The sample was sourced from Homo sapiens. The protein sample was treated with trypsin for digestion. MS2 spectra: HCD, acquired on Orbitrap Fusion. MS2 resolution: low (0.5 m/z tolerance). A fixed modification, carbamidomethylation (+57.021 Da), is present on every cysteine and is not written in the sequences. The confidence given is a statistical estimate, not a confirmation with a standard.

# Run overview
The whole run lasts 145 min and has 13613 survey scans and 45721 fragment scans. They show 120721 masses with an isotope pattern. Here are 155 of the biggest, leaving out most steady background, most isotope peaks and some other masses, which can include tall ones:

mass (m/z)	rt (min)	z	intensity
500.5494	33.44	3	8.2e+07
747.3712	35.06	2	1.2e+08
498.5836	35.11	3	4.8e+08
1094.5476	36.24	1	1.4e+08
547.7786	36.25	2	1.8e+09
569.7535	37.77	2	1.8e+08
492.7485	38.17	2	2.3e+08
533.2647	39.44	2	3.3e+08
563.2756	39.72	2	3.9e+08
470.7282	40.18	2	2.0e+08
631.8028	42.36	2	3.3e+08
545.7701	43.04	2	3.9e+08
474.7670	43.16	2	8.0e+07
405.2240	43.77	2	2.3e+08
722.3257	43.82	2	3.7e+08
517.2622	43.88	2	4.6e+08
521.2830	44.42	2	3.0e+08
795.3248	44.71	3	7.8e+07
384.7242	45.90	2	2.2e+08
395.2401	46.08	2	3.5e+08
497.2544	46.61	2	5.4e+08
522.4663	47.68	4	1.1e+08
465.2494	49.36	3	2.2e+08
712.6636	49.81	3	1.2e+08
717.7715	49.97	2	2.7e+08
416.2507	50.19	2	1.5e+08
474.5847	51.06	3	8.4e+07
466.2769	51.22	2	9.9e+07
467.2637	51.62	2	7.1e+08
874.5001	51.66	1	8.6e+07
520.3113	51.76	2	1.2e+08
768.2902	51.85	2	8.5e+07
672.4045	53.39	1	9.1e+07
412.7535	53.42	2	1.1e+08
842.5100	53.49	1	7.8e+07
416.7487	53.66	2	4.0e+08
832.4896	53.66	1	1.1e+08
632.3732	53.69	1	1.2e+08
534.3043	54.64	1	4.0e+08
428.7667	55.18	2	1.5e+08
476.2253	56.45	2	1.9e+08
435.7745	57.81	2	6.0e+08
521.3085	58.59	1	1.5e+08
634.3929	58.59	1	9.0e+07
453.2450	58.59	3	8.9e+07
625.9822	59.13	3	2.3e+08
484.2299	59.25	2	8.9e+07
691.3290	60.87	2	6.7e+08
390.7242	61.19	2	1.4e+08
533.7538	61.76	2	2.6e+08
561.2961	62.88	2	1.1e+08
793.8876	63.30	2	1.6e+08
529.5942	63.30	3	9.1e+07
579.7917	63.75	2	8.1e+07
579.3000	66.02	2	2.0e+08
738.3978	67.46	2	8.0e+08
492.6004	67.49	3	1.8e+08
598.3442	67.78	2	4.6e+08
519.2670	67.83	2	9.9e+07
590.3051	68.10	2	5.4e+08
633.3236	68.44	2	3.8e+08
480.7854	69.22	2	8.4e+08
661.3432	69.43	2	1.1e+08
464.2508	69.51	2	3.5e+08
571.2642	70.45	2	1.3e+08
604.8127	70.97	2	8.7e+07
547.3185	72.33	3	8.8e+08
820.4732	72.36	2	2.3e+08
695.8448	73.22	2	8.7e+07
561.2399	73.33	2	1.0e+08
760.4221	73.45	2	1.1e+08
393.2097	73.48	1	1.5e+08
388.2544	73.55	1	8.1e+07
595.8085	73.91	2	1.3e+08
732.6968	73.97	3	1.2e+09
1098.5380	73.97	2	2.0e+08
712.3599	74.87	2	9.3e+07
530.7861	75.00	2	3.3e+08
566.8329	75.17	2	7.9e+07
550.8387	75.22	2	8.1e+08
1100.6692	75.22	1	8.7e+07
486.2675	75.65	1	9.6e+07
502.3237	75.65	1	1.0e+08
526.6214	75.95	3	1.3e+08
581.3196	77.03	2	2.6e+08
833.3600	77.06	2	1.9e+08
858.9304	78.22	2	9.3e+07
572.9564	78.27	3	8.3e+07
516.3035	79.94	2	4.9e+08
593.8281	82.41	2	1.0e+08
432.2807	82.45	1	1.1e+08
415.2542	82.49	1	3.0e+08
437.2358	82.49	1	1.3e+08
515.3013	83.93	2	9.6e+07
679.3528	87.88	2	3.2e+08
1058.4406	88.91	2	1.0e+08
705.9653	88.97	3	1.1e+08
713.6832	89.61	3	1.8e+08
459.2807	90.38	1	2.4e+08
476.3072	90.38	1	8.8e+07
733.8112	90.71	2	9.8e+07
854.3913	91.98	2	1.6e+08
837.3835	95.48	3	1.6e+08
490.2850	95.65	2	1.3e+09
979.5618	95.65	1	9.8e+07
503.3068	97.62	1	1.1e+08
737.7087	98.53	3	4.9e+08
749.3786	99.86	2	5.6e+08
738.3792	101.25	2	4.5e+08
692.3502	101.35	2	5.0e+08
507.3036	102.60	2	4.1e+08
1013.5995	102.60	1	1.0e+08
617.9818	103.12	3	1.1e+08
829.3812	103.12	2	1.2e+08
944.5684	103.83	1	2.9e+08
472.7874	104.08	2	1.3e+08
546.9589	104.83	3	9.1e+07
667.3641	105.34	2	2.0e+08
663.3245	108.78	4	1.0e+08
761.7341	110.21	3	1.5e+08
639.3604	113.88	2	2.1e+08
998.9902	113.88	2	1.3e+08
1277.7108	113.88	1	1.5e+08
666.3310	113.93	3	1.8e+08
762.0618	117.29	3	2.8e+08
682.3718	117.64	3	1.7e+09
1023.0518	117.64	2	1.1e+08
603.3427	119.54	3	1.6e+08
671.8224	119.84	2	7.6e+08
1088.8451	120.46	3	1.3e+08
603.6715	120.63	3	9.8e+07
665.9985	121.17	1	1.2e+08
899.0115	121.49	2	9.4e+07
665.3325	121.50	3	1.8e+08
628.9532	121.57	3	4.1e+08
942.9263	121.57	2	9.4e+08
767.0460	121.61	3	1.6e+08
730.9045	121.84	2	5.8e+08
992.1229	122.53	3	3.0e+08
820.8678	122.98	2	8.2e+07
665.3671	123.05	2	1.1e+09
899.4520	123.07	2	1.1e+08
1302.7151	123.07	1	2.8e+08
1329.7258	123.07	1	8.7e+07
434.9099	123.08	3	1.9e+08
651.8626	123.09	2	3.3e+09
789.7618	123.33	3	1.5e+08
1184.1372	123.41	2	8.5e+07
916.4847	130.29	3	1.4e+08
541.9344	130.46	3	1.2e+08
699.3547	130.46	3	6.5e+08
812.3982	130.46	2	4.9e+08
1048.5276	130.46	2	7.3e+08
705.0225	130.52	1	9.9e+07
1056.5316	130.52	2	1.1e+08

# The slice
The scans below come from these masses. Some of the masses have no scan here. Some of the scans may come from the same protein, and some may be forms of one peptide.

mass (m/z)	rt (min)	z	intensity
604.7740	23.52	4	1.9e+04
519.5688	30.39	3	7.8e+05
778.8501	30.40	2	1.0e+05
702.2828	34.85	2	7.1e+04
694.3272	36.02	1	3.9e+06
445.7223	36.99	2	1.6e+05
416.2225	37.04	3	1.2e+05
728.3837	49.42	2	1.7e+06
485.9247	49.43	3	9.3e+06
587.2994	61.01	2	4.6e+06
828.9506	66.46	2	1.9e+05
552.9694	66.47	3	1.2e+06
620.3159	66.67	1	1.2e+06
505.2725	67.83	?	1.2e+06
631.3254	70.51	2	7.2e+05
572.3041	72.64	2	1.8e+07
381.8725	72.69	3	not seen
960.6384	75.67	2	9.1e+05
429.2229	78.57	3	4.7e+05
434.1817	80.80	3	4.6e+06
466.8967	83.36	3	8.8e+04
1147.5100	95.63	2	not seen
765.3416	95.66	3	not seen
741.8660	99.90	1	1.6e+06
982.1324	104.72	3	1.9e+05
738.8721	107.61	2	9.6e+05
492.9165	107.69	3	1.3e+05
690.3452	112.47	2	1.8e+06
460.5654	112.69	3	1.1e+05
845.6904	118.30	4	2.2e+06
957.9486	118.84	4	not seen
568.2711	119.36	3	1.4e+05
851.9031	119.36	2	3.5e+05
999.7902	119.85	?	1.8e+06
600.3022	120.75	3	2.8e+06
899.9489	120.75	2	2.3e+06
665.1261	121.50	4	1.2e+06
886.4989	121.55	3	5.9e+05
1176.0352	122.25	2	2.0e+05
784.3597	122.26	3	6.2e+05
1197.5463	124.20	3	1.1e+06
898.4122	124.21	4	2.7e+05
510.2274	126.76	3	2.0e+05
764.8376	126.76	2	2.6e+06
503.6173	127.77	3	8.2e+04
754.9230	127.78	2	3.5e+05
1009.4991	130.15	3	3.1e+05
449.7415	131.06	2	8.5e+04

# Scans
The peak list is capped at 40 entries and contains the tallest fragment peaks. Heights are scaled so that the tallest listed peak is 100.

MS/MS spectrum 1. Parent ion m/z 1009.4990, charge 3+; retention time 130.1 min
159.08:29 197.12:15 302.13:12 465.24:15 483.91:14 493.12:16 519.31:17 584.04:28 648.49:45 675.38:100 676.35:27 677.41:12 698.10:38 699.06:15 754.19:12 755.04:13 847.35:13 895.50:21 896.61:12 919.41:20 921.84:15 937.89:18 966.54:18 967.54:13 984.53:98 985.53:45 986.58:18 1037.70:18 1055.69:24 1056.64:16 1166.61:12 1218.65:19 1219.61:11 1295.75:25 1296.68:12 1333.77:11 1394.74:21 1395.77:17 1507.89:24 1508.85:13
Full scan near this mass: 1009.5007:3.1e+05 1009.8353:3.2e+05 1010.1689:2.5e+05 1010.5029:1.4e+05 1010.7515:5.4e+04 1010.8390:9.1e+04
Possible sequences:
* RWEYFIAAEEVIWDYAPVIPANMDK - 0.99
Protein: Coagulation factor V (F5, P12259)
Labelled peaks:
y3++ 197.12
y6+ 675.38
y9+ 984.53
y9++ 493.12
y10+ 1055.69
y11+ 1218.65
y12+ 1333.77
b6+ 895.50
b7+ 966.54
b7++ 483.91
b8++ 519.31
b9+ 1166.61
b9++ 584.04
b10+ 1295.75
b10++ 648.49
b11+ 1394.74
b11++ 698.10
b12+ 1507.89
b13++ 847.35
b8+ or y10-H2O+ 1037.70
imm. W 159.08
y6+ isotope 676.35
b6+ isotope 896.61
y9+ isotope 985.53
y10+ isotope 1056.64
y11+ isotope 1219.61
b10+ isotope 1296.68
b11+ isotope 1395.77
b12+ isotope 1508.85

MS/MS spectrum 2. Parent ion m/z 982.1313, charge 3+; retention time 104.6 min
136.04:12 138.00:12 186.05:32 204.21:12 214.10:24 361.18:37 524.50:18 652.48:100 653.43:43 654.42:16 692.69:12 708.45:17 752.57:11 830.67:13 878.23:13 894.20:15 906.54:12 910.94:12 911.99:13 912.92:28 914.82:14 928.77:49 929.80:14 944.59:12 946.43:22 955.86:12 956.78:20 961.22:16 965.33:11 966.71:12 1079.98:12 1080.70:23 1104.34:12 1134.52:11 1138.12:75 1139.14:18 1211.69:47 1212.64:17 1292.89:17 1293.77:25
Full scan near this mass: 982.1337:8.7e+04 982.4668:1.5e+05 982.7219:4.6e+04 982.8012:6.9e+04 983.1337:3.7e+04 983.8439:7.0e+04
Possible sequences:
* NVM[Oxidation]YFN[Deamidated]GNSDASTIKENQFDPPIVAR - 0.40
* NVM[Oxidation]YFNGNSDASTIKEN[Deamidated]QFDPPIVAR - 0.20
* NVM[Oxidation]YFNGNSDASTIKENQ[Deamidated]FDPPIVAR - 0.15
* NVM[Oxidation]YFNGN[Deamidated]SDASTIKENQFDPPIVAR - 0.05
Protein: Coagulation factor V (F5, P12259)
Labelled peaks for the leading candidate:
y6+ 652.48
y20++ 1079.98
y23++ 1292.89
b2+ 214.10
b3+ 361.18
b4+ 524.50
b15++ 830.67
a2+ 186.05
imm. Y 136.04
y6+ isotope 653.43

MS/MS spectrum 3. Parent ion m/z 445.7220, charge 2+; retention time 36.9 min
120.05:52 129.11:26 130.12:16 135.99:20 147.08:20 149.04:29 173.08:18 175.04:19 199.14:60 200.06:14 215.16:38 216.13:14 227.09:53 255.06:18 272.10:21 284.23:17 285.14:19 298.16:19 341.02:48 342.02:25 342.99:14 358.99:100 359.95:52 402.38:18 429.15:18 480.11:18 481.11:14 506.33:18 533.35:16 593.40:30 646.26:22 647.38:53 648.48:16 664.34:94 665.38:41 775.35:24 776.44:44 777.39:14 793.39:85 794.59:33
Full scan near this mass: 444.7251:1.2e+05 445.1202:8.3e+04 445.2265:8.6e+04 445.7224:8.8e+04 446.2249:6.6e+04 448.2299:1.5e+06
Possible sequences:
* PEASFSPR - 0.99
Protein: Inter-alpha-trypsin inhibitor heavy chain H4 (ITIH4, Q14624)
Labelled peaks:
y1+ 175.04
y2+ 272.10
y4+ 506.33
y5+ 593.40
y6+ 664.34
y7+ 793.39
b2+ 227.09
b3+ 298.16
y2-NH3+ 255.06
y7-H2O+ 775.35
a2+ 199.14
imm. F 120.05
y6+ isotope 665.38
y7+ isotope 794.59

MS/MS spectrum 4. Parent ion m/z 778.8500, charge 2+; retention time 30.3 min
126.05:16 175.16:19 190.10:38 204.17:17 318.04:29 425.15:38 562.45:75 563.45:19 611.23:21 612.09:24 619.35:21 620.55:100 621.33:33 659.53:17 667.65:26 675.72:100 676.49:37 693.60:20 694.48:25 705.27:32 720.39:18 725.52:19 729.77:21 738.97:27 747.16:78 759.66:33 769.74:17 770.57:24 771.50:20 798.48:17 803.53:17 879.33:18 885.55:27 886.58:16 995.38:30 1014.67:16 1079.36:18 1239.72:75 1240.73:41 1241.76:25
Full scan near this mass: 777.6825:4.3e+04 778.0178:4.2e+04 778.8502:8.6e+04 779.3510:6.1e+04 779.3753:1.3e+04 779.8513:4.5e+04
Possible sequences:
* [Acetyl]-M[Oxidation]QPQESHVHYSR - 0.99
Protein: Small integral membrane protein 1 (SMIM1, B2RUZ4)
Labelled peaks:
y1+ 175.16
y3+ 425.15
y4+ 562.45
y6+ 798.48
y7+ 885.55
y8+ 1014.67
y10+ 1239.72
y10++ 620.55
b1+ 190.10
b2+ 318.04
b8+ 995.38
b7-NH3+ 879.33
prec-H2O++ 769.74
y4+ isotope 563.45
y7+ isotope 886.58
y10+ isotope 1240.73

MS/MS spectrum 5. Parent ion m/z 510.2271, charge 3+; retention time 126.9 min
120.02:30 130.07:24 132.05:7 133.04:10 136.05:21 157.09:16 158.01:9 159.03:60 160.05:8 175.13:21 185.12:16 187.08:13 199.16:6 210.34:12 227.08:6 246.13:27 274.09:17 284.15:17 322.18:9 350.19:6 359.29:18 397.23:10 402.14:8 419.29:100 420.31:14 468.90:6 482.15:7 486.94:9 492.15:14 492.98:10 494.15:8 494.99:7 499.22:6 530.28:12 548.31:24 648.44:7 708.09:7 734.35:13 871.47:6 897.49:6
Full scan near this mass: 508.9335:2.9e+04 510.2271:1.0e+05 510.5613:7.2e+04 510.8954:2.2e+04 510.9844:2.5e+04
Possible sequences:
* SWWGDYWEPFR - 0.99
Protein: Coagulation factor V (F5, P12259)
Labelled peaks:
y1+ 175.13
y2+ 322.18
y3+ 419.29
y3++ 210.34
y4+ 548.31
y5+ 734.35
y6+ 897.49
b2+ 274.09
y1-H2O+ 157.09
y3-NH3+ 402.14
y4-H2O+ 530.28
b4-H2O+ 499.22
b7-H2O++ 482.15
a2+ 246.13
imm. F 120.02
imm. Y 136.05
imm. W 159.03
y3+ isotope 420.31

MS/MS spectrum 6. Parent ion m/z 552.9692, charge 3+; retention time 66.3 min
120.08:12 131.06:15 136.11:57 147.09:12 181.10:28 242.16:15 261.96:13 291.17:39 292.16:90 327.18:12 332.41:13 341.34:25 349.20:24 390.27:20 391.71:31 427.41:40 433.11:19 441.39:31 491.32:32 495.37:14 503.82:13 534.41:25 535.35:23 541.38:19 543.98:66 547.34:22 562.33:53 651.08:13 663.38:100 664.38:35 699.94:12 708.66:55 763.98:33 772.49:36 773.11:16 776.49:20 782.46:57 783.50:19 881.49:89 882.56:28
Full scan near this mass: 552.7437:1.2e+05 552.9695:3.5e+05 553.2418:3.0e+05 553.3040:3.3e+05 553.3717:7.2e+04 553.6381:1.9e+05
Possible sequences:
* LQDRGPDVLTATVSGK - 0.99
Protein: Inter-alpha-trypsin inhibitor heavy chain H4 (ITIH4, Q14624)
Labelled peaks:
y1+ 147.09
y3+ 291.17
y4+ 390.27
y5+ 491.32
y6+ 562.33
y7+ 663.38
y7++ 332.41
y8+ 776.49
y13++ 651.08
y14++ 708.66
y15++ 772.49
b2+ 242.16
b7+ 782.46
b7++ 391.71
b8+ 881.49
b8++ 441.39
b4-H2O+ 495.37
prec-H2O+++ 547.34
y7+ isotope 664.38
b7+ isotope 783.50
b8+ isotope 882.56

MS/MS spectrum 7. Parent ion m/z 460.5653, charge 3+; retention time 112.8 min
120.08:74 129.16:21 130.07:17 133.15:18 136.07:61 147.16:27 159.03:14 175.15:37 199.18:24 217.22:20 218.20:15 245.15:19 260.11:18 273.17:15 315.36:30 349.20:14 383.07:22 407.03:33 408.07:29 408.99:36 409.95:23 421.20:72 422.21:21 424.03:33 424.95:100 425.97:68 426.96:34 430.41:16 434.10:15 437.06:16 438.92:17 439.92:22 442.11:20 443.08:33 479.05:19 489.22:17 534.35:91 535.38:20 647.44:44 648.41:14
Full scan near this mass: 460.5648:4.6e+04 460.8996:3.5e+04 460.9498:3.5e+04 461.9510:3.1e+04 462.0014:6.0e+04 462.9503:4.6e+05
Possible sequences:
* AGMQTPFLIMDR - 0.99
Protein: Coagulation factor V (F5, P12259)
Labelled peaks:
y1+ 175.15
y3+ 421.20
y4+ 534.35
y5+ 647.44
b2+ 129.16
b3+ 260.11
b5+ 489.22
b8++ 424.03
y2-NH3+ 273.17
imm. F 120.08
y3+ isotope 422.21
y4+ isotope 535.38
y5+ isotope 648.41

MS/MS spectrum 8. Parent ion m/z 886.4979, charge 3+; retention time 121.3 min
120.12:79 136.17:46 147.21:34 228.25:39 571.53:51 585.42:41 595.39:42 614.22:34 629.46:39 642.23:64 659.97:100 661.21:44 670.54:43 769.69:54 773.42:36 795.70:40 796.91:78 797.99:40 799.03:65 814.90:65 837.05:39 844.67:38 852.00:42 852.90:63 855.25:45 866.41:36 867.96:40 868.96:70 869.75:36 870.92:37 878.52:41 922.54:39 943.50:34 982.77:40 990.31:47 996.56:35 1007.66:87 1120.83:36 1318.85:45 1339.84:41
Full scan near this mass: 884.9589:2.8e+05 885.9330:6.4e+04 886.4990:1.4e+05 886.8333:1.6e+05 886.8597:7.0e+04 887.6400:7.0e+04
Possible sequences:
* KEKPQSTISGLLGPTLYAEVGDIIK - 0.90
Protein: Coagulation factor V (F5, P12259)
Labelled peaks:
y1+ 147.21
y7+ 773.42
y8+ 844.67
y9+ 1007.66
y10+ 1120.83
y12+ 1318.85
y12++ 659.97
b11++ 585.42
b12++ 642.23
b13+ 1339.84
b13++ 670.54
b15++ 769.69
b18++ 943.50
b18+++ 629.46
imm. Y 136.17

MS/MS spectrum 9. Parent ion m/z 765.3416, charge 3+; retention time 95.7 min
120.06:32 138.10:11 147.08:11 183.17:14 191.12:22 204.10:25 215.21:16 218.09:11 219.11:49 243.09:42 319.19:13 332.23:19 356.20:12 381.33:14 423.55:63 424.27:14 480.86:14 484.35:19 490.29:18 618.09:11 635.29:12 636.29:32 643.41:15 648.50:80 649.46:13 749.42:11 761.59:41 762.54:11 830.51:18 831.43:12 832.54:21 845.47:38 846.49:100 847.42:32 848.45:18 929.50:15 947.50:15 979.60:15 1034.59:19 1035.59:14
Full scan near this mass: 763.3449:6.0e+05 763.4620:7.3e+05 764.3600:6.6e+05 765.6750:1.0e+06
Possible sequences:
* LELQGCEVNGCSTPLGMEN[Deamidated]GK - 0.98
Protein: Coagulation factor V (F5, P12259)
Labelled peaks:
y1+ 147.08
y2+ 204.10
y3+ 319.19
y6+ 636.29
y7+ 749.42
y8+ 846.49
y9+ 947.50
y10+ 1034.59
b2+ 243.09
b3+ 356.20
b4+ 484.35
b7+ 830.51
b8+ 929.50
b18-H2O++ 979.60
a2+ 215.21
b7+ isotope 831.43
y8+ isotope 847.42
y10+ isotope 1035.59

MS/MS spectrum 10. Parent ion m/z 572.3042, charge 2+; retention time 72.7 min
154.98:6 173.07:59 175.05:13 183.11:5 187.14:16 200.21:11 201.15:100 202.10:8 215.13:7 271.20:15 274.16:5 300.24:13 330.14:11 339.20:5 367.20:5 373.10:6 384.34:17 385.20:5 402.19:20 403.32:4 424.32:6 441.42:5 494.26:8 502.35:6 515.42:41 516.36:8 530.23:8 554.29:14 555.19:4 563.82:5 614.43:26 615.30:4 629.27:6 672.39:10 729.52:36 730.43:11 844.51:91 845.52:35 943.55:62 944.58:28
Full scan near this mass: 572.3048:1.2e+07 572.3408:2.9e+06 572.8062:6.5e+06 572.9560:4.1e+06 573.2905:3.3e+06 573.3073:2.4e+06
Possible sequences:
* AEVDDVIQVR - 0.99
Protein: Coagulation factor V (F5, P12259)
Labelled peaks:
y1+ 175.05
y2+ 274.16
y3+ 402.19
y4+ 515.42
y5+ 614.43
y6+ 729.52
y7+ 844.51
y8+ 943.55
b2+ 201.15
b3+ 300.24
b5+ 530.23
b6+ 629.27
y3-H2O+ 384.34
b2-H2O+ 183.11
a2+ 173.07
a5+ 502.35
y3+ isotope 403.32
y4+ isotope 516.36
y5+ isotope 615.30
y6+ isotope 730.43
y7+ isotope 845.52
y8+ isotope 944.58

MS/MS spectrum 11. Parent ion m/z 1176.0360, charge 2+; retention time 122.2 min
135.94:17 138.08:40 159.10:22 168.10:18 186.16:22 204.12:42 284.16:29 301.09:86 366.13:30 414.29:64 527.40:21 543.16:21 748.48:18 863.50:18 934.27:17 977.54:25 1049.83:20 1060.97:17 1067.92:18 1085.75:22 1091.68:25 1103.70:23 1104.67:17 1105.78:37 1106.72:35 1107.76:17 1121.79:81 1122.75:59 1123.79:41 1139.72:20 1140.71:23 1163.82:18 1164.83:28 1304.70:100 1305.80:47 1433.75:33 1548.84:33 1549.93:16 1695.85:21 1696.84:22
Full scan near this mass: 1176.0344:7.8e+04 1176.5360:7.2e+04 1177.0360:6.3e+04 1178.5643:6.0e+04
Possible sequences:
* WNILEFDEPTENDAQCLTR - 0.99
Protein: Coagulation factor V (F5, P12259)
Labelled peaks:
y6+ 748.48
y7+ 863.50
y8+ 977.54
y11+ 1304.70
y12+ 1433.75
y13+ 1548.84
y14+ 1695.85
b2+ 301.09
b3+ 414.29
b4+ 527.40
b2-NH3+ 284.16
y11+ isotope 1305.80
y13+ isotope 1549.93
y14+ isotope 1696.84

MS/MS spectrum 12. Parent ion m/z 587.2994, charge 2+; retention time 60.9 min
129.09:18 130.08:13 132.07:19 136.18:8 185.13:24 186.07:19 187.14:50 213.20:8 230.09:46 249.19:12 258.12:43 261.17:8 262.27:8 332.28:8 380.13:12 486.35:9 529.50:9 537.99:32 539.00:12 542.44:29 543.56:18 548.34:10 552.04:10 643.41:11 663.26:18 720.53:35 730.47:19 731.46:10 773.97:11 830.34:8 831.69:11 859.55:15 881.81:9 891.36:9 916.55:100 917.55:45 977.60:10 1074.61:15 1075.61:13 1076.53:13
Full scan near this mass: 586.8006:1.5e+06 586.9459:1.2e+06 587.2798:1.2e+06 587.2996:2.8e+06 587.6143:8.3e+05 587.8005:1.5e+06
Possible sequences:
* AWGESTPLANK - 0.99
Protein: Coagulation factor V (F5, P12259)
Labelled peaks:
y2+ 261.17
y3+ 332.28
y5+ 542.44
y6+ 643.41
y7+ 730.47
y8+ 859.55
y9+ 916.55
y10++ 552.04
b2+ 258.12
y1-H2O+ 129.09
a2+ 230.09
y7+ isotope 731.46
y9+ isotope 917.55

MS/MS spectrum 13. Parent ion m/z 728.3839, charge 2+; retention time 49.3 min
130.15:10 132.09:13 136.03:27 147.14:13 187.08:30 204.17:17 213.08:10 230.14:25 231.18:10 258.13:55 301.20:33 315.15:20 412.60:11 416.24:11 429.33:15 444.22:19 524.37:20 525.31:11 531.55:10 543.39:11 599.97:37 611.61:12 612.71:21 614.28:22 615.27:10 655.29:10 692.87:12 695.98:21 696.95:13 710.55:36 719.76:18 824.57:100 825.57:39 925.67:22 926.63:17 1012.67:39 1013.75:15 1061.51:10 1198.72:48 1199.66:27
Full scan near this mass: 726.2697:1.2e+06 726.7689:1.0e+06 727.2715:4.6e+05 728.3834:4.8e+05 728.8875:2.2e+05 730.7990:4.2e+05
Relative to scan 12, this peptide measures about 282.17 Da heavier. Recurring here: that scan's b2+. Moved by the same mass: scan 12's y2+ to 543.39 (y5+ here), y5+ to 824.57 (y8+ here), y6+ to 925.67 (y9+ here), y7+ to 1012.67 (y10+ here), y9+ to 1198.72 (y12+ here).
Possible sequences:
* AWGESTPLANKPGK - 0.99
Protein: Coagulation factor V (F5, P12259)
Labelled peaks:
y1+ 147.14
y2+ 204.17
y3+ 301.20
y4+ 429.33
y5+ 543.39
y8+ 824.57
y9+ 925.67
y10+ 1012.67
y12+ 1198.72
y12++ 599.97
y13++ 692.87
b2+ 258.13
b3+ 315.15
b4+ 444.22
y1-NH3+ 130.15
y2-NH3+ 187.08
b6-H2O+ 614.28
a2+ 230.14
a4+ 416.24
b6-H2O+ isotope 615.27
y8+ isotope 825.57
y9+ isotope 926.63
y10+ isotope 1013.75
y12+ isotope 1199.66

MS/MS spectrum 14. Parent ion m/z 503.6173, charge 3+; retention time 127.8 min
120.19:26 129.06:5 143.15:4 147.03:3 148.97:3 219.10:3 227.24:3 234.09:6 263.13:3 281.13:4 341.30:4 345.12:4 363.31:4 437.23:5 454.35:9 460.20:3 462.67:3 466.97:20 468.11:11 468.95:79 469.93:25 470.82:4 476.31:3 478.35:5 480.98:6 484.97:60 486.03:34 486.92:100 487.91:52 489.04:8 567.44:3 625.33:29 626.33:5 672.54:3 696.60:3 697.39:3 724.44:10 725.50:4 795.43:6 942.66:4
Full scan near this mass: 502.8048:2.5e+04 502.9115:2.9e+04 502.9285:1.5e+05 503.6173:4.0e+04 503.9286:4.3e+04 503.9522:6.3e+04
Possible sequences:
* QIVLLFAVFDESK - 0.99
Protein: Coagulation factor V (F5, P12259)
Labelled peaks:
y1+ 147.03
y2+ 234.09
y3+ 363.31
y4+ 478.35
y5+ 625.33
y6+ 724.44
y7+ 795.43
y8+ 942.66
b3+ 341.30
b4+ 454.35
b5+ 567.44
y1-H2O+ 129.06
y4-H2O+ 460.20
imm. F 120.19
y5+ isotope 626.33
y6+ isotope 725.50

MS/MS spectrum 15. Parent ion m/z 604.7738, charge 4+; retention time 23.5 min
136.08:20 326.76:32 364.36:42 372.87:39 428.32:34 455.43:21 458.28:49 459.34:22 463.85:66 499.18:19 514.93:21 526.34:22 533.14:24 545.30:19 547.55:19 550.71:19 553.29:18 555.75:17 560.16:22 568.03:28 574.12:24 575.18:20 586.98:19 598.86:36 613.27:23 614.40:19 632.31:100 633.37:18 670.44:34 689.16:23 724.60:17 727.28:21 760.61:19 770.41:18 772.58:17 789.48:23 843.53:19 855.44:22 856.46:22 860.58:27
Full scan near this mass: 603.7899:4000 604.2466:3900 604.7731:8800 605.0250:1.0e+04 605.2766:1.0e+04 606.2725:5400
Possible sequences:
* HAETSSGGQAASSQEQAR[Deamidated]SSPGER - 0.90
Protein: Filaggrin (FLG, P20930), a common contaminant
Labelled peaks:
y4+ 458.28
y5+ 545.30
y6+ 632.31
y7+ 789.48
y8+ 860.58
y23+++ 760.61
b5+ 526.34
b6+ 613.27
b7+ 670.44
b8+ 727.28
b8++ 364.36
b9+ 855.44
b9++ 428.32
b10++ 463.85
y8-NH3+ 843.53
y6+ isotope 633.37

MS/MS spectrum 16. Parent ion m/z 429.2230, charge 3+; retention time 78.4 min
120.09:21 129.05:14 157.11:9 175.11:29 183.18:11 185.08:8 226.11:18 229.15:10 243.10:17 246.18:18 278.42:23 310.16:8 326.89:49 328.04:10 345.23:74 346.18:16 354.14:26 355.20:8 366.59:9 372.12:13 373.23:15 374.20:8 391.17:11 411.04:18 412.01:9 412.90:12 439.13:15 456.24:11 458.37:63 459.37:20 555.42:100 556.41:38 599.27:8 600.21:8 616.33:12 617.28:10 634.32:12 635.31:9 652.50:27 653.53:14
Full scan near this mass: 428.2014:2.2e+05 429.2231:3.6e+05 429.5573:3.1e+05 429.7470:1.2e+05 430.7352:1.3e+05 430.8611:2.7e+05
Possible sequences:
* ENQFDPPIVAR - 0.99
Protein: Coagulation factor V (F5, P12259)
Labelled peaks:
y1+ 175.11
y2+ 246.18
y3+ 345.23
y4+ 458.37
y5+ 555.42
y5++ 278.42
y6+ 652.50
y6++ 326.89
b3+ 372.12
b5+ 634.32
y1-H2O+ 157.11
y2-NH3+ 229.15
b2-H2O+ 226.11
b3-H2O+ 354.14
imm. F 120.09
y4+ isotope 459.37
y6+ isotope 653.53

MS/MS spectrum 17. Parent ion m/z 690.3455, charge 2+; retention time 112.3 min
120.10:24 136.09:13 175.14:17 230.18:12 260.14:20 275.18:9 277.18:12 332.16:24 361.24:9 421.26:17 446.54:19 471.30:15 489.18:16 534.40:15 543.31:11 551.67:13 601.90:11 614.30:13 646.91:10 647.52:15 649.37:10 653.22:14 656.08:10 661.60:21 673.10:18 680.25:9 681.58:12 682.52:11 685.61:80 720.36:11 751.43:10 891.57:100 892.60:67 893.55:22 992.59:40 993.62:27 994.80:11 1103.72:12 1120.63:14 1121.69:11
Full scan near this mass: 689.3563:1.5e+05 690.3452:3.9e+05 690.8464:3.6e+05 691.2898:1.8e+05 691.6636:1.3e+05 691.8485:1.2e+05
The same neutral mass as scan 7, at another charge. The peaks in common include that scan's b3+, b5+, y1+, y3+, y4+ and y5+.
Possible sequences:
* AGMQTPFLIMDR - 0.99
Protein: Coagulation factor V (F5, P12259)
Labelled peaks:
y1+ 175.14
y3+ 421.26
y4+ 534.40
y5+ 647.52
y7+ 891.57
y7++ 446.54
y8+ 992.59
y9+ 1120.63
b3+ 260.14
b5+ 489.18
b5-H2O+ 471.30
prec-H2O++ 681.58
imm. F 120.10
y7+ isotope 892.60
y8+ isotope 993.62
y9+ isotope 1121.69

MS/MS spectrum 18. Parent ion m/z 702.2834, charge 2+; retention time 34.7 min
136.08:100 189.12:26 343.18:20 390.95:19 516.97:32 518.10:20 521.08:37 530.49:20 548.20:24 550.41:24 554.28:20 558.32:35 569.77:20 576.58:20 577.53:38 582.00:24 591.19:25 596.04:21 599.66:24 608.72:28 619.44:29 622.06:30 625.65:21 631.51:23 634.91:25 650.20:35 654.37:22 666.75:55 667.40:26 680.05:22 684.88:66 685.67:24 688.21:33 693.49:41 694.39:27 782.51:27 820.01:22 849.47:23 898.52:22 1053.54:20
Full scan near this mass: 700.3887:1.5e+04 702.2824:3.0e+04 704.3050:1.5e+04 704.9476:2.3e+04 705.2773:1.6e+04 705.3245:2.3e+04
Possible sequences:
* ENSYKCEECGK - 0.90
Protein: Zinc finger protein 680 (ZNF680, Q8NEM1)
Labelled peaks:
b8++ 521.08
y5+ or b5+ 622.06
b6+ or y6+ 782.51
prec-H2O++ 693.49
imm. Y 136.08

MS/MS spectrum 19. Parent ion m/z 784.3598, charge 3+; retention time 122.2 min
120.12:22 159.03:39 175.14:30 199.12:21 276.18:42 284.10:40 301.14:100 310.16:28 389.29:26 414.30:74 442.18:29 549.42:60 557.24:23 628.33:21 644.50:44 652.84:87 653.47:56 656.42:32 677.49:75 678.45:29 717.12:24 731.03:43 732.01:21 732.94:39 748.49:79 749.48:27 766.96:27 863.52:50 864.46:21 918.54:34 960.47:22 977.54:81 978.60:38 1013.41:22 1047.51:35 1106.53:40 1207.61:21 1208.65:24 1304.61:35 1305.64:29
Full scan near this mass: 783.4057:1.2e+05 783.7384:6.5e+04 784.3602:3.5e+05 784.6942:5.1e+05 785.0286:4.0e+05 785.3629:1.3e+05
Same neutral mass as scan 11, in a different charge state and at about the same time. Recurring here: that scan's b2+, b3+, y6+, y7+, y8+ and y11+.
Possible sequences:
* WNILEFDEPTENDAQCLTR - 0.99
Protein: Coagulation factor V (F5, P12259)
Labelled peaks:
y1+ 175.14
y2+ 276.18
y3+ 389.29
y4+ 549.42
y5+ 677.49
y6+ 748.49
y7+ 863.52
y8+ 977.54
y9+ 1106.53
y10+ 1207.61
y11+ 1304.61
y11++ 652.84
b2+ 301.14
b3+ 414.30
b5+ 656.42
b7+ 918.54
b8+ 1047.51
a5+ 628.33
y8-NH3+ or y16-H2O++ 960.47
imm. F 120.12
imm. W 159.03
y5+ isotope 678.45
y6+ isotope 749.48
y7+ isotope 864.46
y8+ isotope 978.60
y11+ isotope 1305.64

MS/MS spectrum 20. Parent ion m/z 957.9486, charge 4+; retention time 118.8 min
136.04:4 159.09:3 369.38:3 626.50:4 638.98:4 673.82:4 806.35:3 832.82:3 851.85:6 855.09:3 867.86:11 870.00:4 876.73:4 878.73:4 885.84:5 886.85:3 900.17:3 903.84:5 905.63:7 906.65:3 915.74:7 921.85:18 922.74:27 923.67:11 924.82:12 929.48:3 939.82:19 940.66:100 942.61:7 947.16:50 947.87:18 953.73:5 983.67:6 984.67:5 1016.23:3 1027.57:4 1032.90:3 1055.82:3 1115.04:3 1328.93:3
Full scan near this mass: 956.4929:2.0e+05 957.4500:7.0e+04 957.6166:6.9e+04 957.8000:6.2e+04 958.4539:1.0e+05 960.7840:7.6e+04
Possible sequences: not identified

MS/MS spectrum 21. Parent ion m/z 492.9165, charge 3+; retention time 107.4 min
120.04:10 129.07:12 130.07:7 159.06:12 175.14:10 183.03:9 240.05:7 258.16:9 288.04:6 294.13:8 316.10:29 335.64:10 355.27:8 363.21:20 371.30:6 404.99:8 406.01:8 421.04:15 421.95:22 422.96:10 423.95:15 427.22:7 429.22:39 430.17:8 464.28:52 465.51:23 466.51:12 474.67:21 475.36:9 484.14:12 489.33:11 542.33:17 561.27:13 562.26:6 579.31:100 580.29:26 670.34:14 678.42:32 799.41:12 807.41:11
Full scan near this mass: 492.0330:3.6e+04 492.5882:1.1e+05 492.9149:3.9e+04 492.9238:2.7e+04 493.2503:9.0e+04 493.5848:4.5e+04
Possible sequences:
* WELLQQVNTSTGT - 0.99
Protein: Keratin, type II cytoskeletal 1b (KRT77, Q7Z794) (or a close relative), a common contaminant
Labelled peaks:
y1+ 120.04
y8+ 807.41
b2+ 316.10
b3+ 429.22
b4+ 542.33
b5+ 670.34
a2+ 288.04
b3+ isotope 430.17

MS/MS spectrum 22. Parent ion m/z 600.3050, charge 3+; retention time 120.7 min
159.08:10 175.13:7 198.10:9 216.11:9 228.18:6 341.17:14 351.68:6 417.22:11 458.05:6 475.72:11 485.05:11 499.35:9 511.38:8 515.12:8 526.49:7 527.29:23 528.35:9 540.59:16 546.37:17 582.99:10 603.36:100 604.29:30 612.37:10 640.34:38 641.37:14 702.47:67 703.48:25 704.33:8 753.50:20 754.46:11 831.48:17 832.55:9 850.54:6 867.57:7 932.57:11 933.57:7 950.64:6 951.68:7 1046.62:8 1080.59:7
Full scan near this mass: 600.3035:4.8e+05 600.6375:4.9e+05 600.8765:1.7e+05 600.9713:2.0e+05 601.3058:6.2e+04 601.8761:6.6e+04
Possible sequences:
* PGWWLLNTEVGENQR - 0.90
Protein: Coagulation factor V (F5, P12259)
Labelled peaks:
y1+ 175.13
y3+ 417.22
y4+ 546.37
y5+ 603.36
y6+ 702.47
y6++ 351.68
y7+ 831.48
y8+ 932.57
y9+ 1046.62
b3+ 341.17
b4+ 527.29
b5+ 640.34
b6+ 753.50
b7+ 867.57
b8++ 485.05
b7-NH3+ 850.54
b8-H2O+ 950.64
b8-H2O++ 475.72
b9-NH3+ 1080.59
b9-H2O++ 540.59
a4+ 499.35
a5+ 612.37
imm. W 159.08
y5+ isotope 604.29
b5+ isotope 641.37
y6+ isotope 703.48
b6+ isotope 754.46
y7+ isotope 832.55
y8+ isotope 933.57

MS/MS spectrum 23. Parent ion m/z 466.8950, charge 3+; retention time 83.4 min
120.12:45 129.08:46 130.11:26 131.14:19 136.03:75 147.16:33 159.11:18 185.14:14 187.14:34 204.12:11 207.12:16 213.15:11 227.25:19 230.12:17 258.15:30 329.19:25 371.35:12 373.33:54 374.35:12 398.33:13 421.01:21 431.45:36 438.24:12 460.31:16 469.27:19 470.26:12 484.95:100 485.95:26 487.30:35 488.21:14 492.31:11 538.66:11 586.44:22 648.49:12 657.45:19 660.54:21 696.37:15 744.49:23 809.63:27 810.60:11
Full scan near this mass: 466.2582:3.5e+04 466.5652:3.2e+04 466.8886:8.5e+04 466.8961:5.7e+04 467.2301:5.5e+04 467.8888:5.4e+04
Possible sequences:
* AWAYYSAVNPEK - 0.99
Protein: Coagulation factor V (F5, P12259)
Labelled peaks:
y1+ 147.16
y3+ 373.33
y3++ 187.14
y4+ 487.30
y5+ 586.44
y6+ 657.45
y7+ 744.49
b2+ 258.15
b3+ 329.19
b4+ 492.31
y1-H2O+ 129.08
y4-H2O+ 469.27
b7-H2O++ 398.33
a2+ 230.12
imm. Y 136.03
imm. W 159.11
y3+ isotope 374.35
y4+ isotope 488.21

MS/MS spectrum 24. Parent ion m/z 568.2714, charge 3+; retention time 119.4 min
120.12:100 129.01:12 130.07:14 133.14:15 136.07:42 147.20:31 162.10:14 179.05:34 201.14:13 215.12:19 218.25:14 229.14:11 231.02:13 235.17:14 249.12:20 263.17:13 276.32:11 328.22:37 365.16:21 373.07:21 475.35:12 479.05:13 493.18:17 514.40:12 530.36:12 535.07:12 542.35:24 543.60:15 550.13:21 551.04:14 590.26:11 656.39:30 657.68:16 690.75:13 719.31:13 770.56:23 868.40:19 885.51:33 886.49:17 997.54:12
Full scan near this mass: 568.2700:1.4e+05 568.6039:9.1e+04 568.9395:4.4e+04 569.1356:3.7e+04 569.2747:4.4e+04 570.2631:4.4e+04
Possible sequences:
* VDLVDFEDNYQFAK - 0.99
Protein: Ficolin-2 (FCN2, Q15485)
Labelled peaks:
y1+ 147.20
y2+ 218.25
y3+ 365.16
y4+ 493.18
y5+ 656.39
y7+ 885.51
b2+ 215.12
b3+ 328.22
b5+ 542.35
y2-NH3+ 201.14
y4-H2O+ 475.35
y7-NH3+ 868.40
imm. F 120.12
imm. Y 136.07
y7+ isotope 886.49

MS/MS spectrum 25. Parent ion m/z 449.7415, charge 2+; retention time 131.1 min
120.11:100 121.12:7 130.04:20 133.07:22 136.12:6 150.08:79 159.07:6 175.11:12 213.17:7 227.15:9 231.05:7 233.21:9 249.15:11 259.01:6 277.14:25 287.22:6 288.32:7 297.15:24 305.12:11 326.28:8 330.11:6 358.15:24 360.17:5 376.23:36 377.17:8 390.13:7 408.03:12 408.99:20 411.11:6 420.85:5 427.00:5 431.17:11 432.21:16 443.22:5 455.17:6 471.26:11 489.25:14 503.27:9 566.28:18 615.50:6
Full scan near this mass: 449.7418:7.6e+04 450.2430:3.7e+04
Possible sequences:
* EFVLLFM - 0.99
Protein: Coagulation factor V (F5, P12259)
Labelled peaks:
y1+ 150.08
y2+ 297.15
b2+ 277.14
b3+ 376.23
b4+ 489.25
y1-NH3+ 133.07
b3-H2O+ 358.15
b4-H2O+ 471.26
a2+ 249.15
imm. F 120.11
b3+ isotope 377.17

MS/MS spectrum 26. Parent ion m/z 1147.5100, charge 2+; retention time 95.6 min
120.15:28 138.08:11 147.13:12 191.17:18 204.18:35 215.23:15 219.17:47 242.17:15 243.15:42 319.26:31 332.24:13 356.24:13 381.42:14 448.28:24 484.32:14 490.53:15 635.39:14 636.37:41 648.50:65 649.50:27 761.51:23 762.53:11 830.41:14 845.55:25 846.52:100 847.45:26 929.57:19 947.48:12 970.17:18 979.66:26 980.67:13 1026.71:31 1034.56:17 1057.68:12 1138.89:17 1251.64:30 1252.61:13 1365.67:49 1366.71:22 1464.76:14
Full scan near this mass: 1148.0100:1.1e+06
Same neutral mass as scan 9, in a different charge state and at about the same time. The peaks in common include that scan's b8+, y1+, y2+, y3+, y6+, y8+, y9+ and y10+.
Possible sequences:
* LELQGCEVNGCSTPLGMEN[Deamidated]GK - 0.99
Protein: Coagulation factor V (F5, P12259)
Labelled peaks:
y1+ 147.13
y2+ 204.18
y3+ 319.26
y4+ 448.28
y6+ 636.37
y8+ 846.52
y9+ 947.48
y10+ 1034.56
y12+ 1251.64
y13+ 1365.67
y14+ 1464.76
y18++ 970.17
y19++ 1026.71
b2+ 243.15
b3+ 356.24
b4+ 484.32
b7+ 830.41
b8+ 929.57
a2+ 215.23
prec-H2O++ 1138.89
y8+ isotope 847.45
y12+ isotope 1252.61
y13+ isotope 1366.71

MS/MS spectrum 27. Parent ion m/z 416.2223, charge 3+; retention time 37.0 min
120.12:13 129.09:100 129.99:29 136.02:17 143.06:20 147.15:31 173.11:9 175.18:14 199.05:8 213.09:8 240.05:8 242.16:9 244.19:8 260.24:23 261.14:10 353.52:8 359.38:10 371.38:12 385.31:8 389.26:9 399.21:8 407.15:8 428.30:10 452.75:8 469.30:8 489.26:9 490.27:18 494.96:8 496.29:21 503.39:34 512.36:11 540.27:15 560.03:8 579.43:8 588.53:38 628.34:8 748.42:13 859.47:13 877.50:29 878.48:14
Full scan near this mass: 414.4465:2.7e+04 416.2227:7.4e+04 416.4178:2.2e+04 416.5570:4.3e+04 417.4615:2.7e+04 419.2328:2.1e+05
Possible sequences:
* AGLKEEETELK - 0.99
Protein: Ferroportin (SLC40A1, Q9NP59)
Labelled peaks:
y1+ 147.15
y2+ 260.24
y3+ 389.26
y4+ 490.27
y6+ 748.42
y7+ 877.50
y8++ 503.39
y9++ 560.03
y10++ 588.53
b2+ 129.09
b3+ 242.16
b6+ 628.34
y7-H2O+ 859.47
y10-H2O++ 579.43
y7+ isotope 878.48

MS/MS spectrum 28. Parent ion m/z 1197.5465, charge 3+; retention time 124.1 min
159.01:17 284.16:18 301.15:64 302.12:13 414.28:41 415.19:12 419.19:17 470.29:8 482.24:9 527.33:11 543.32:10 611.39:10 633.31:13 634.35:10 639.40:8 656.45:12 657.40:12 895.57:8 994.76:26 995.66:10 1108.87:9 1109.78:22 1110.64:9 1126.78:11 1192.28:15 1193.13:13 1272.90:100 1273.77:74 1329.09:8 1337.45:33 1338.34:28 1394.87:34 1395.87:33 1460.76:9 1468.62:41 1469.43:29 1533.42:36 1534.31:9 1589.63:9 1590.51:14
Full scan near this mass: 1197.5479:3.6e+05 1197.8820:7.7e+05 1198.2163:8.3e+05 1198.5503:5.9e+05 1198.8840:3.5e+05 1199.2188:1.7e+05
Against scan 19, the neutral mass is about 1239.56 Da heavier. The peaks in common include scan 19's b2+, b3+ and b5+. Shifted by that mass, divided by the ion's charge: scan 19's y11++ to 1272.90 (y21++ here).
Possible sequences:
* WNILEFDEPTENDAQCLTRPYYSDVDIMR - 0.90
Protein: Coagulation factor V (F5, P12259)
Labelled peaks:
y3+ 419.19
y5+ 633.31
y16++ 994.76
y18++ 1108.87
y21++ 1272.90
y22++ 1337.45
y23++ 1394.87
y24++ 1468.62
y26++ 1589.63
b2+ 301.15
b3+ 414.28
b4+ 527.33
b5+ 656.45
b2-NH3+ 284.16
b5-NH3+ 639.40
a12+ 1460.76
b3+ isotope 415.19

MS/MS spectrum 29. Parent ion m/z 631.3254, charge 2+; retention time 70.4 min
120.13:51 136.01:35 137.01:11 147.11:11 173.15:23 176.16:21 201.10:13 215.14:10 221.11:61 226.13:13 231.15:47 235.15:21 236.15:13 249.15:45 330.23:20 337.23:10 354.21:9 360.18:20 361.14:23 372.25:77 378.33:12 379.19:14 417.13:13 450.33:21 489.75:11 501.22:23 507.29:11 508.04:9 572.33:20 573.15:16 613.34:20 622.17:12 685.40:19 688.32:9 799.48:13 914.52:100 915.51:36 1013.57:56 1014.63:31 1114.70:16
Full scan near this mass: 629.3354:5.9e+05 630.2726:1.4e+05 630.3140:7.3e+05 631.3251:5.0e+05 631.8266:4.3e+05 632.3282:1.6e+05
Possible sequences:
* FTVN[Deamidated]NLAEPQK - 0.99
Protein: Coagulation factor V (F5, P12259)
Labelled peaks:
y1+ 147.11
y3+ 372.25
y4+ 501.22
y5+ 572.33
y6+ 685.40
y7+ 799.48
y8+ 914.52
y9+ 1013.57
y9++ 507.29
y10+ 1114.70
b2+ 249.15
y3-H2O+ 354.21
b2-H2O+ 231.15
b3-H2O+ 330.23
a2+ 221.11
prec-H2O++ 622.17
y8+ isotope 915.51
y9+ isotope 1014.63

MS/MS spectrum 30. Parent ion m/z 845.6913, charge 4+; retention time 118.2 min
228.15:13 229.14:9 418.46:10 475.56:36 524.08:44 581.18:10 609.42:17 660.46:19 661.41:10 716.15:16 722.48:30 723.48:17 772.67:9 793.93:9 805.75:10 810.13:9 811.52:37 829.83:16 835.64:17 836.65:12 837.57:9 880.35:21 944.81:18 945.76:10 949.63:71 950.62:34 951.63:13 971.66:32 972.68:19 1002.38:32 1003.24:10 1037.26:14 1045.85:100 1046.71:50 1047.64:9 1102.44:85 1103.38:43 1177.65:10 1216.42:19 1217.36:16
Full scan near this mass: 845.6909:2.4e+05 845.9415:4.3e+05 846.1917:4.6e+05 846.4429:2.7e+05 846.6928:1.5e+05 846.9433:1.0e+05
Possible sequences:
* VPNQGIIINPMLSDETNICNGKPVDGLTTLR - 0.98
Protein: Proteoglycan 4 (PRG4, Q92954)
Labelled peaks:
y6+ 660.46
y9+ 971.66
y13++ 716.15
y14++ 772.67
y15++ 829.83
y16++ 880.35
y17++ 944.81
y18++ 1002.38
y19++ 1045.85
y20++ 1102.44
y22++ 1216.42
b6+ 609.42
b7+ 722.48
b8+ 835.64
b8++ 418.46
b9+ 949.63
b9++ 475.56
b10++ 524.08
b11+ 1177.65
b15++ 811.52
y6+ isotope 661.41
b7+ isotope 723.48
b9+ isotope 950.62
y9+ isotope 972.68

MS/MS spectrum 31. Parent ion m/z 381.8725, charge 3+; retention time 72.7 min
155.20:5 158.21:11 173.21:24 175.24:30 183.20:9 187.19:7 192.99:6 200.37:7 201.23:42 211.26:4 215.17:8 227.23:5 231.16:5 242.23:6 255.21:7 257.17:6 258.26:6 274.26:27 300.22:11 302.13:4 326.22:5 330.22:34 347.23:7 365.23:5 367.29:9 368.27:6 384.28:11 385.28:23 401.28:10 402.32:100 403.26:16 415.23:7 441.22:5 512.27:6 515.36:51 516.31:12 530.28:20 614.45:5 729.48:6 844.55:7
Same neutral mass as scan 10, in a different charge state and at about the same time. Shared peaks include scan 10's b5+, y1+, y2+, y3+, y4+, y5+, y6+ and y7+.
Possible sequences:
* AEVDDVIQVR - 0.99
Protein: Coagulation factor V (F5, P12259)
Labelled peaks:
y1+ 175.24
y2+ 274.26
y3+ 402.32
y4+ 515.36
y5+ 614.45
y6+ 729.48
y6++ 365.23
y7+ 844.55
b2+ 201.23
b3+ 300.22
b4+ 415.23
b5+ 530.28
y1-NH3+ 158.21
y3-H2O+ 384.28
y3-NH3+ 385.28
b2-H2O+ 183.20
b5-H2O+ 512.27
a2+ 173.21
y3+ isotope 403.26
y4+ isotope 516.31

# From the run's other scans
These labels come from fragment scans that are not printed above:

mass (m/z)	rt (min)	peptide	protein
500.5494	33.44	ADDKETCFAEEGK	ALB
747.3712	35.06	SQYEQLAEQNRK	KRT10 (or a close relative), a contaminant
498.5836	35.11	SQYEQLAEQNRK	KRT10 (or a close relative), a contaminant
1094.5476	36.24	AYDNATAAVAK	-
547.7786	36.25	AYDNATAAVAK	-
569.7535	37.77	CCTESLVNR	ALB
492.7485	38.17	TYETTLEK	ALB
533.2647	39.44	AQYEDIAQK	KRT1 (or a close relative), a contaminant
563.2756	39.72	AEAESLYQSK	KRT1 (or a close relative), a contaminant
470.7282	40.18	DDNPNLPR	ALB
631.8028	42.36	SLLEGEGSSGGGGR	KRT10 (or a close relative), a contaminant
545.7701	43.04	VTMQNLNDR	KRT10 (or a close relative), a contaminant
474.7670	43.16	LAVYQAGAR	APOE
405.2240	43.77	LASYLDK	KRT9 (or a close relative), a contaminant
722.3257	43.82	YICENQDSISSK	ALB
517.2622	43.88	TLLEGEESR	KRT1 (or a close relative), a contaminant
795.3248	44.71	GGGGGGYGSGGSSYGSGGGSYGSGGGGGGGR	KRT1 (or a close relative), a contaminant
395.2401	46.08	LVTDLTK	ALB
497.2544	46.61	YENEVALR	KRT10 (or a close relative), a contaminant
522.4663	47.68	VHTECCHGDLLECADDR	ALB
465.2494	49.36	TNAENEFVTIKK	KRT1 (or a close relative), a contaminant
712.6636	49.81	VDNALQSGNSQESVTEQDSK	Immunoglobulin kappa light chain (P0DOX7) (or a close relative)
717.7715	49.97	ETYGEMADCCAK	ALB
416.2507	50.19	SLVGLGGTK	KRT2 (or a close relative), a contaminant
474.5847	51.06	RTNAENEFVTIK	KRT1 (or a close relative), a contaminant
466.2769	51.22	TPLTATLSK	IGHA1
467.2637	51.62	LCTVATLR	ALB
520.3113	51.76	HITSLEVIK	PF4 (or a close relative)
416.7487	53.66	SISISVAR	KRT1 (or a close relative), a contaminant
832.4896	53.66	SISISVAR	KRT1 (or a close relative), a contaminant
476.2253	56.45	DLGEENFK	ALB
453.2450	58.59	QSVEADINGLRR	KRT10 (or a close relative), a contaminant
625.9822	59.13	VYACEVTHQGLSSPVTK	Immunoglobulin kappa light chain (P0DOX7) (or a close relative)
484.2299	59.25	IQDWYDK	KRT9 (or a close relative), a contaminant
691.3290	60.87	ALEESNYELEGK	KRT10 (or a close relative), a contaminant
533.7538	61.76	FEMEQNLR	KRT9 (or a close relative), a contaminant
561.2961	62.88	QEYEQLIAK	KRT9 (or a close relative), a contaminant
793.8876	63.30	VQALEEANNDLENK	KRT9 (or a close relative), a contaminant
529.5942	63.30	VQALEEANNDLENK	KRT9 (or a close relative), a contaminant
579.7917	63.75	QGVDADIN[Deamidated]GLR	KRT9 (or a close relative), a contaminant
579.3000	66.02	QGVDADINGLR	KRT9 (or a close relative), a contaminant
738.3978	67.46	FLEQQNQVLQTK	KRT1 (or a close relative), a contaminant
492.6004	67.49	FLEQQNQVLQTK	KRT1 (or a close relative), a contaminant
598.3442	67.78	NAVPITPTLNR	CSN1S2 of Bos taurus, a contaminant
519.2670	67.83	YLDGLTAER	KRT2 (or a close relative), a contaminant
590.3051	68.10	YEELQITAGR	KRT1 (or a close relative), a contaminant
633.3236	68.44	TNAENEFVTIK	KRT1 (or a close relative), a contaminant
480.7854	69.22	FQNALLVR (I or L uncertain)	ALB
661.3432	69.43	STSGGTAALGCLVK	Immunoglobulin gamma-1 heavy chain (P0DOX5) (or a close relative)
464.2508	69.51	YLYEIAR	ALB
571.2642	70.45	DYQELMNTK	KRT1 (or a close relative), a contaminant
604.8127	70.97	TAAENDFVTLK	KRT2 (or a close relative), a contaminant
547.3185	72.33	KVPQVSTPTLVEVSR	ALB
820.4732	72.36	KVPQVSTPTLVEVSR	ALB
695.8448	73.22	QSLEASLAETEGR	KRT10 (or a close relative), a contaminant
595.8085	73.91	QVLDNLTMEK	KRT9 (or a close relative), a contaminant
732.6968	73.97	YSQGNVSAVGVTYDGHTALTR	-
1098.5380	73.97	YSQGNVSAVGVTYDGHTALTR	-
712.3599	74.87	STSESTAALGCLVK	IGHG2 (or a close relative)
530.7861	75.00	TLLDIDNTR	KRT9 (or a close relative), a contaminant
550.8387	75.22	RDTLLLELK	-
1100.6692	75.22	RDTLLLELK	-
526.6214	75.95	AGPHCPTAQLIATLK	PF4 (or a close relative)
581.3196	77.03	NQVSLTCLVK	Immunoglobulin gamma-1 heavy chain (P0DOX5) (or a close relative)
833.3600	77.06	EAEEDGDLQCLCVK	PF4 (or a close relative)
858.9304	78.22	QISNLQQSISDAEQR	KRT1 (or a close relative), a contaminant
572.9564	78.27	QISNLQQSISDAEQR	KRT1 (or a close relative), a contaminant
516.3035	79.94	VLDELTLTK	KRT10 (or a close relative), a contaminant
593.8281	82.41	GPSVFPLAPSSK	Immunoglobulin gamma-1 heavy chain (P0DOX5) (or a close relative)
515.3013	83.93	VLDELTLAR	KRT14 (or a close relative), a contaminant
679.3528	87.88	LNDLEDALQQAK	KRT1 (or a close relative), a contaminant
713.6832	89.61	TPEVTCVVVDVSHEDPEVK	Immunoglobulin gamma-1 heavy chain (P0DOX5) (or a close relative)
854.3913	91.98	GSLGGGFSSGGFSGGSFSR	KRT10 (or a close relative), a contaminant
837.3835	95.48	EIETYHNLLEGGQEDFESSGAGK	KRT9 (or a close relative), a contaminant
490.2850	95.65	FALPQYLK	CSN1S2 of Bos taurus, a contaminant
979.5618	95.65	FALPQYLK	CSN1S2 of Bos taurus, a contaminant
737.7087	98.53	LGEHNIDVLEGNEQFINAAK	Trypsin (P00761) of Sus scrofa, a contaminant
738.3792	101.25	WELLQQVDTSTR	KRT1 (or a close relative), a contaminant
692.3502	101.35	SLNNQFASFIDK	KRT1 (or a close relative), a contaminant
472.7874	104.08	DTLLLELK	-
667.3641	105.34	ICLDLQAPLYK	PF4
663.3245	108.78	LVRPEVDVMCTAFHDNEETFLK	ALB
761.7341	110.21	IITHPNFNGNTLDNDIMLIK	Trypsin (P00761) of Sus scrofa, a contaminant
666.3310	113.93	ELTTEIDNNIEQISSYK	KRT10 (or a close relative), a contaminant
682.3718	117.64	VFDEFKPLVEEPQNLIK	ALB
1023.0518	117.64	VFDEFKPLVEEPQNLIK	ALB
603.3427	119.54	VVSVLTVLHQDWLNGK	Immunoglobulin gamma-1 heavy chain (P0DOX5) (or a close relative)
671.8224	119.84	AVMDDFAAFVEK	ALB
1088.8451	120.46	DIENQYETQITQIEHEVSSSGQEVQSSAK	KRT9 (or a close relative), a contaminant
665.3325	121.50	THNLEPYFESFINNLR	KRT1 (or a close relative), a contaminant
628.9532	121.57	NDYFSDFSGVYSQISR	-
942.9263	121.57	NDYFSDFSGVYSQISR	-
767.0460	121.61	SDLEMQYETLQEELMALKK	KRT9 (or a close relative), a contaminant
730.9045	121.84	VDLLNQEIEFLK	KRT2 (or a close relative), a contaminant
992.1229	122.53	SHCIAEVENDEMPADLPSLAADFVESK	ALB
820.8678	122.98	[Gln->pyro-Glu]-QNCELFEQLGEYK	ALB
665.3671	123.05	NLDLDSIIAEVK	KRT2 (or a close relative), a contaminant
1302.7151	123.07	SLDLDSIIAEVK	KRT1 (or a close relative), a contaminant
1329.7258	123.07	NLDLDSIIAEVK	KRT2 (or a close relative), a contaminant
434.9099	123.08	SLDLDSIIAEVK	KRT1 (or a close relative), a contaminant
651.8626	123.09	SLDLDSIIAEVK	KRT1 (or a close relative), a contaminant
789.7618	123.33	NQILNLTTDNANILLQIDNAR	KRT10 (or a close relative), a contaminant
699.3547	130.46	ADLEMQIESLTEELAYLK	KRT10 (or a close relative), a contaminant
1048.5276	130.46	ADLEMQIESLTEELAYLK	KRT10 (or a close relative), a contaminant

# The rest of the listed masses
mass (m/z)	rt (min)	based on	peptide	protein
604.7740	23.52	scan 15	HAETSSGGQAASSQEQAR[Deamidated]SSPGER	FLG, a contaminant
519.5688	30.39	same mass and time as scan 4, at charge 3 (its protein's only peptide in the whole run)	[Acetyl]-M[Oxidation]QPQESHVHYSR	SMIM1 (rests on one peptide)
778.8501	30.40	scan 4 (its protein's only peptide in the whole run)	[Acetyl]-M[Oxidation]QPQESHVHYSR	SMIM1 (rests on one peptide)
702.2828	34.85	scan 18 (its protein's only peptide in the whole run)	ENSYKCEECGK	ZNF680 (rests on one peptide)
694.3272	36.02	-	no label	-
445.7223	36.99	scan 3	PEASFSPR	ITIH4
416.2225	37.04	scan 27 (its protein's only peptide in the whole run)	AGLKEEETELK	SLC40A1 (rests on one peptide)
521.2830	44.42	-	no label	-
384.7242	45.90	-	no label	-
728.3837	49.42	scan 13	AWGESTPLANKPGK	F5
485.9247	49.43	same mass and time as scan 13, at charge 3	AWGESTPLANKPGK	F5
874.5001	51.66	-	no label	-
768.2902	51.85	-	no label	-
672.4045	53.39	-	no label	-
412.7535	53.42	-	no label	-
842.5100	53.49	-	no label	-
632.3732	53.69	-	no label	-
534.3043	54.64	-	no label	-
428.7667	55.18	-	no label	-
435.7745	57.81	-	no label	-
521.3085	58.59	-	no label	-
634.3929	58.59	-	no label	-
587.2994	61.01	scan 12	AWGESTPLANK	F5
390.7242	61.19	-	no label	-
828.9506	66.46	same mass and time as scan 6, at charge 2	LQDRGPDVLTATVSGK	ITIH4
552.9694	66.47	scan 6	LQDRGPDVLTATVSGK	ITIH4
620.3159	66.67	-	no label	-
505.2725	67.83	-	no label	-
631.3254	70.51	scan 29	FTVN[Deamidated]NLAEPQK	F5
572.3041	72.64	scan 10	AEVDDVIQVR	F5
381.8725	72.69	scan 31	AEVDDVIQVR	F5
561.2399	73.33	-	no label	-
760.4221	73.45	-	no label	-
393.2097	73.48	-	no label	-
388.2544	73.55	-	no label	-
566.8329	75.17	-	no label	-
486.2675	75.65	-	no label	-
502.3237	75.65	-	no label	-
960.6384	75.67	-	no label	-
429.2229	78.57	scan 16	ENQFDPPIVAR	F5
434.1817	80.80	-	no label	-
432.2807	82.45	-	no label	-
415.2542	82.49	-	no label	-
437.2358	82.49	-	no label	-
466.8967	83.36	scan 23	AWAYYSAVNPEK	F5
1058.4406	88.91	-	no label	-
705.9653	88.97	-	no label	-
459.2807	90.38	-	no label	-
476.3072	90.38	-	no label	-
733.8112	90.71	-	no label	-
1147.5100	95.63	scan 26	LELQGCEVNGCSTPLGMEN[Deamidated]GK	F5
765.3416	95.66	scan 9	LELQGCEVNGCSTPLGMEN[Deamidated]GK	F5
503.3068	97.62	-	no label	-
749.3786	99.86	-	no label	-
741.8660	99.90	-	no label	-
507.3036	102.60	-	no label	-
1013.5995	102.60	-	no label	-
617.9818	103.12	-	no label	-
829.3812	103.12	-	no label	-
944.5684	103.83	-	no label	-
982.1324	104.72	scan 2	NVM[Oxidation]YFN[Deamidated]GNSDASTIKENQFDPPIVAR (site uncertain)	F5
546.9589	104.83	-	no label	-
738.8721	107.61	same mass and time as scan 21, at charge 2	WELLQQVNTSTGT	KRT77 (or a close relative), a contaminant
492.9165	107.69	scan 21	WELLQQVNTSTGT	KRT77 (or a close relative), a contaminant
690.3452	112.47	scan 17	AGMQTPFLIMDR	F5
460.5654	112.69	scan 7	AGMQTPFLIMDR	F5
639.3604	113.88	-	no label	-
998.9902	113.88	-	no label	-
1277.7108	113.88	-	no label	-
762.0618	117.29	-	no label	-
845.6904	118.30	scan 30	VPNQGIIINPMLSDETNICNGKPVDGLTTLR	PRG4
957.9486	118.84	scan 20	no label	-
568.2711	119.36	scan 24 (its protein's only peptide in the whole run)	VDLVDFEDNYQFAK	FCN2 (rests on one peptide)
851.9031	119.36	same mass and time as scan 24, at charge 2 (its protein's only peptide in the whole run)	VDLVDFEDNYQFAK	FCN2 (rests on one peptide)
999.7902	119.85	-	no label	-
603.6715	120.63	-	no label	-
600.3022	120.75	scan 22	PGWWLLNTEVGENQR	F5
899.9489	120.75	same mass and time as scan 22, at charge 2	PGWWLLNTEVGENQR	F5
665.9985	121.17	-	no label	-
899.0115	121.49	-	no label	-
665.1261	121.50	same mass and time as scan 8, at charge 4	KEKPQSTISGLLGPTLYAEVGDIIK	F5
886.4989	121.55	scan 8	KEKPQSTISGLLGPTLYAEVGDIIK	F5
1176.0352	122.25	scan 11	WNILEFDEPTENDAQCLTR	F5
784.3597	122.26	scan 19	WNILEFDEPTENDAQCLTR	F5
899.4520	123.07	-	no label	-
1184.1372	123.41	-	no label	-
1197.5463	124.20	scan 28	WNILEFDEPTENDAQCLTRPYYSDVDIMR	F5
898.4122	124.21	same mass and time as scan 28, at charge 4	WNILEFDEPTENDAQCLTRPYYSDVDIMR	F5
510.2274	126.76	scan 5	SWWGDYWEPFR	F5
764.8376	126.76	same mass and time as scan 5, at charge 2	SWWGDYWEPFR	F5
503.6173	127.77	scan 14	QIVLLFAVFDESK	F5
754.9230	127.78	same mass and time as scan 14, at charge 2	QIVLLFAVFDESK	F5
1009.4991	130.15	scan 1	RWEYFIAAEEVIWDYAPVIPANMDK	F5
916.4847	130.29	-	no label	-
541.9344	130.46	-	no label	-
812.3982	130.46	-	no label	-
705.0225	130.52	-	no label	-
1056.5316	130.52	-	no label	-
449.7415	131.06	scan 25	EFVLLFM	F5

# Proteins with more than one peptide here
- Scans 1, 2, 5, 7, 8, 9, 10, 11, 12, 13, 14, 16, 17, 19, 22, 23, 25, 26, 28, 29 and 31: 17 peptides of Coagulation factor V (F5, P12259). These scans cover residues 75-99, 210-222, 349-373, 485-513, 786-796, 981-994, 1650-1659, 1727-1738, 1768-1774, 1879-1905, 2014-2039, 2056-2076 and 2090-2100 of its 2224 residues.
- Scans 3 and 6: 2 peptides of Inter-alpha-trypsin inhibitor heavy chain H4 (ITIH4, Q14624). These scans cover residues 497-512 and 637-644 of its 930 residues.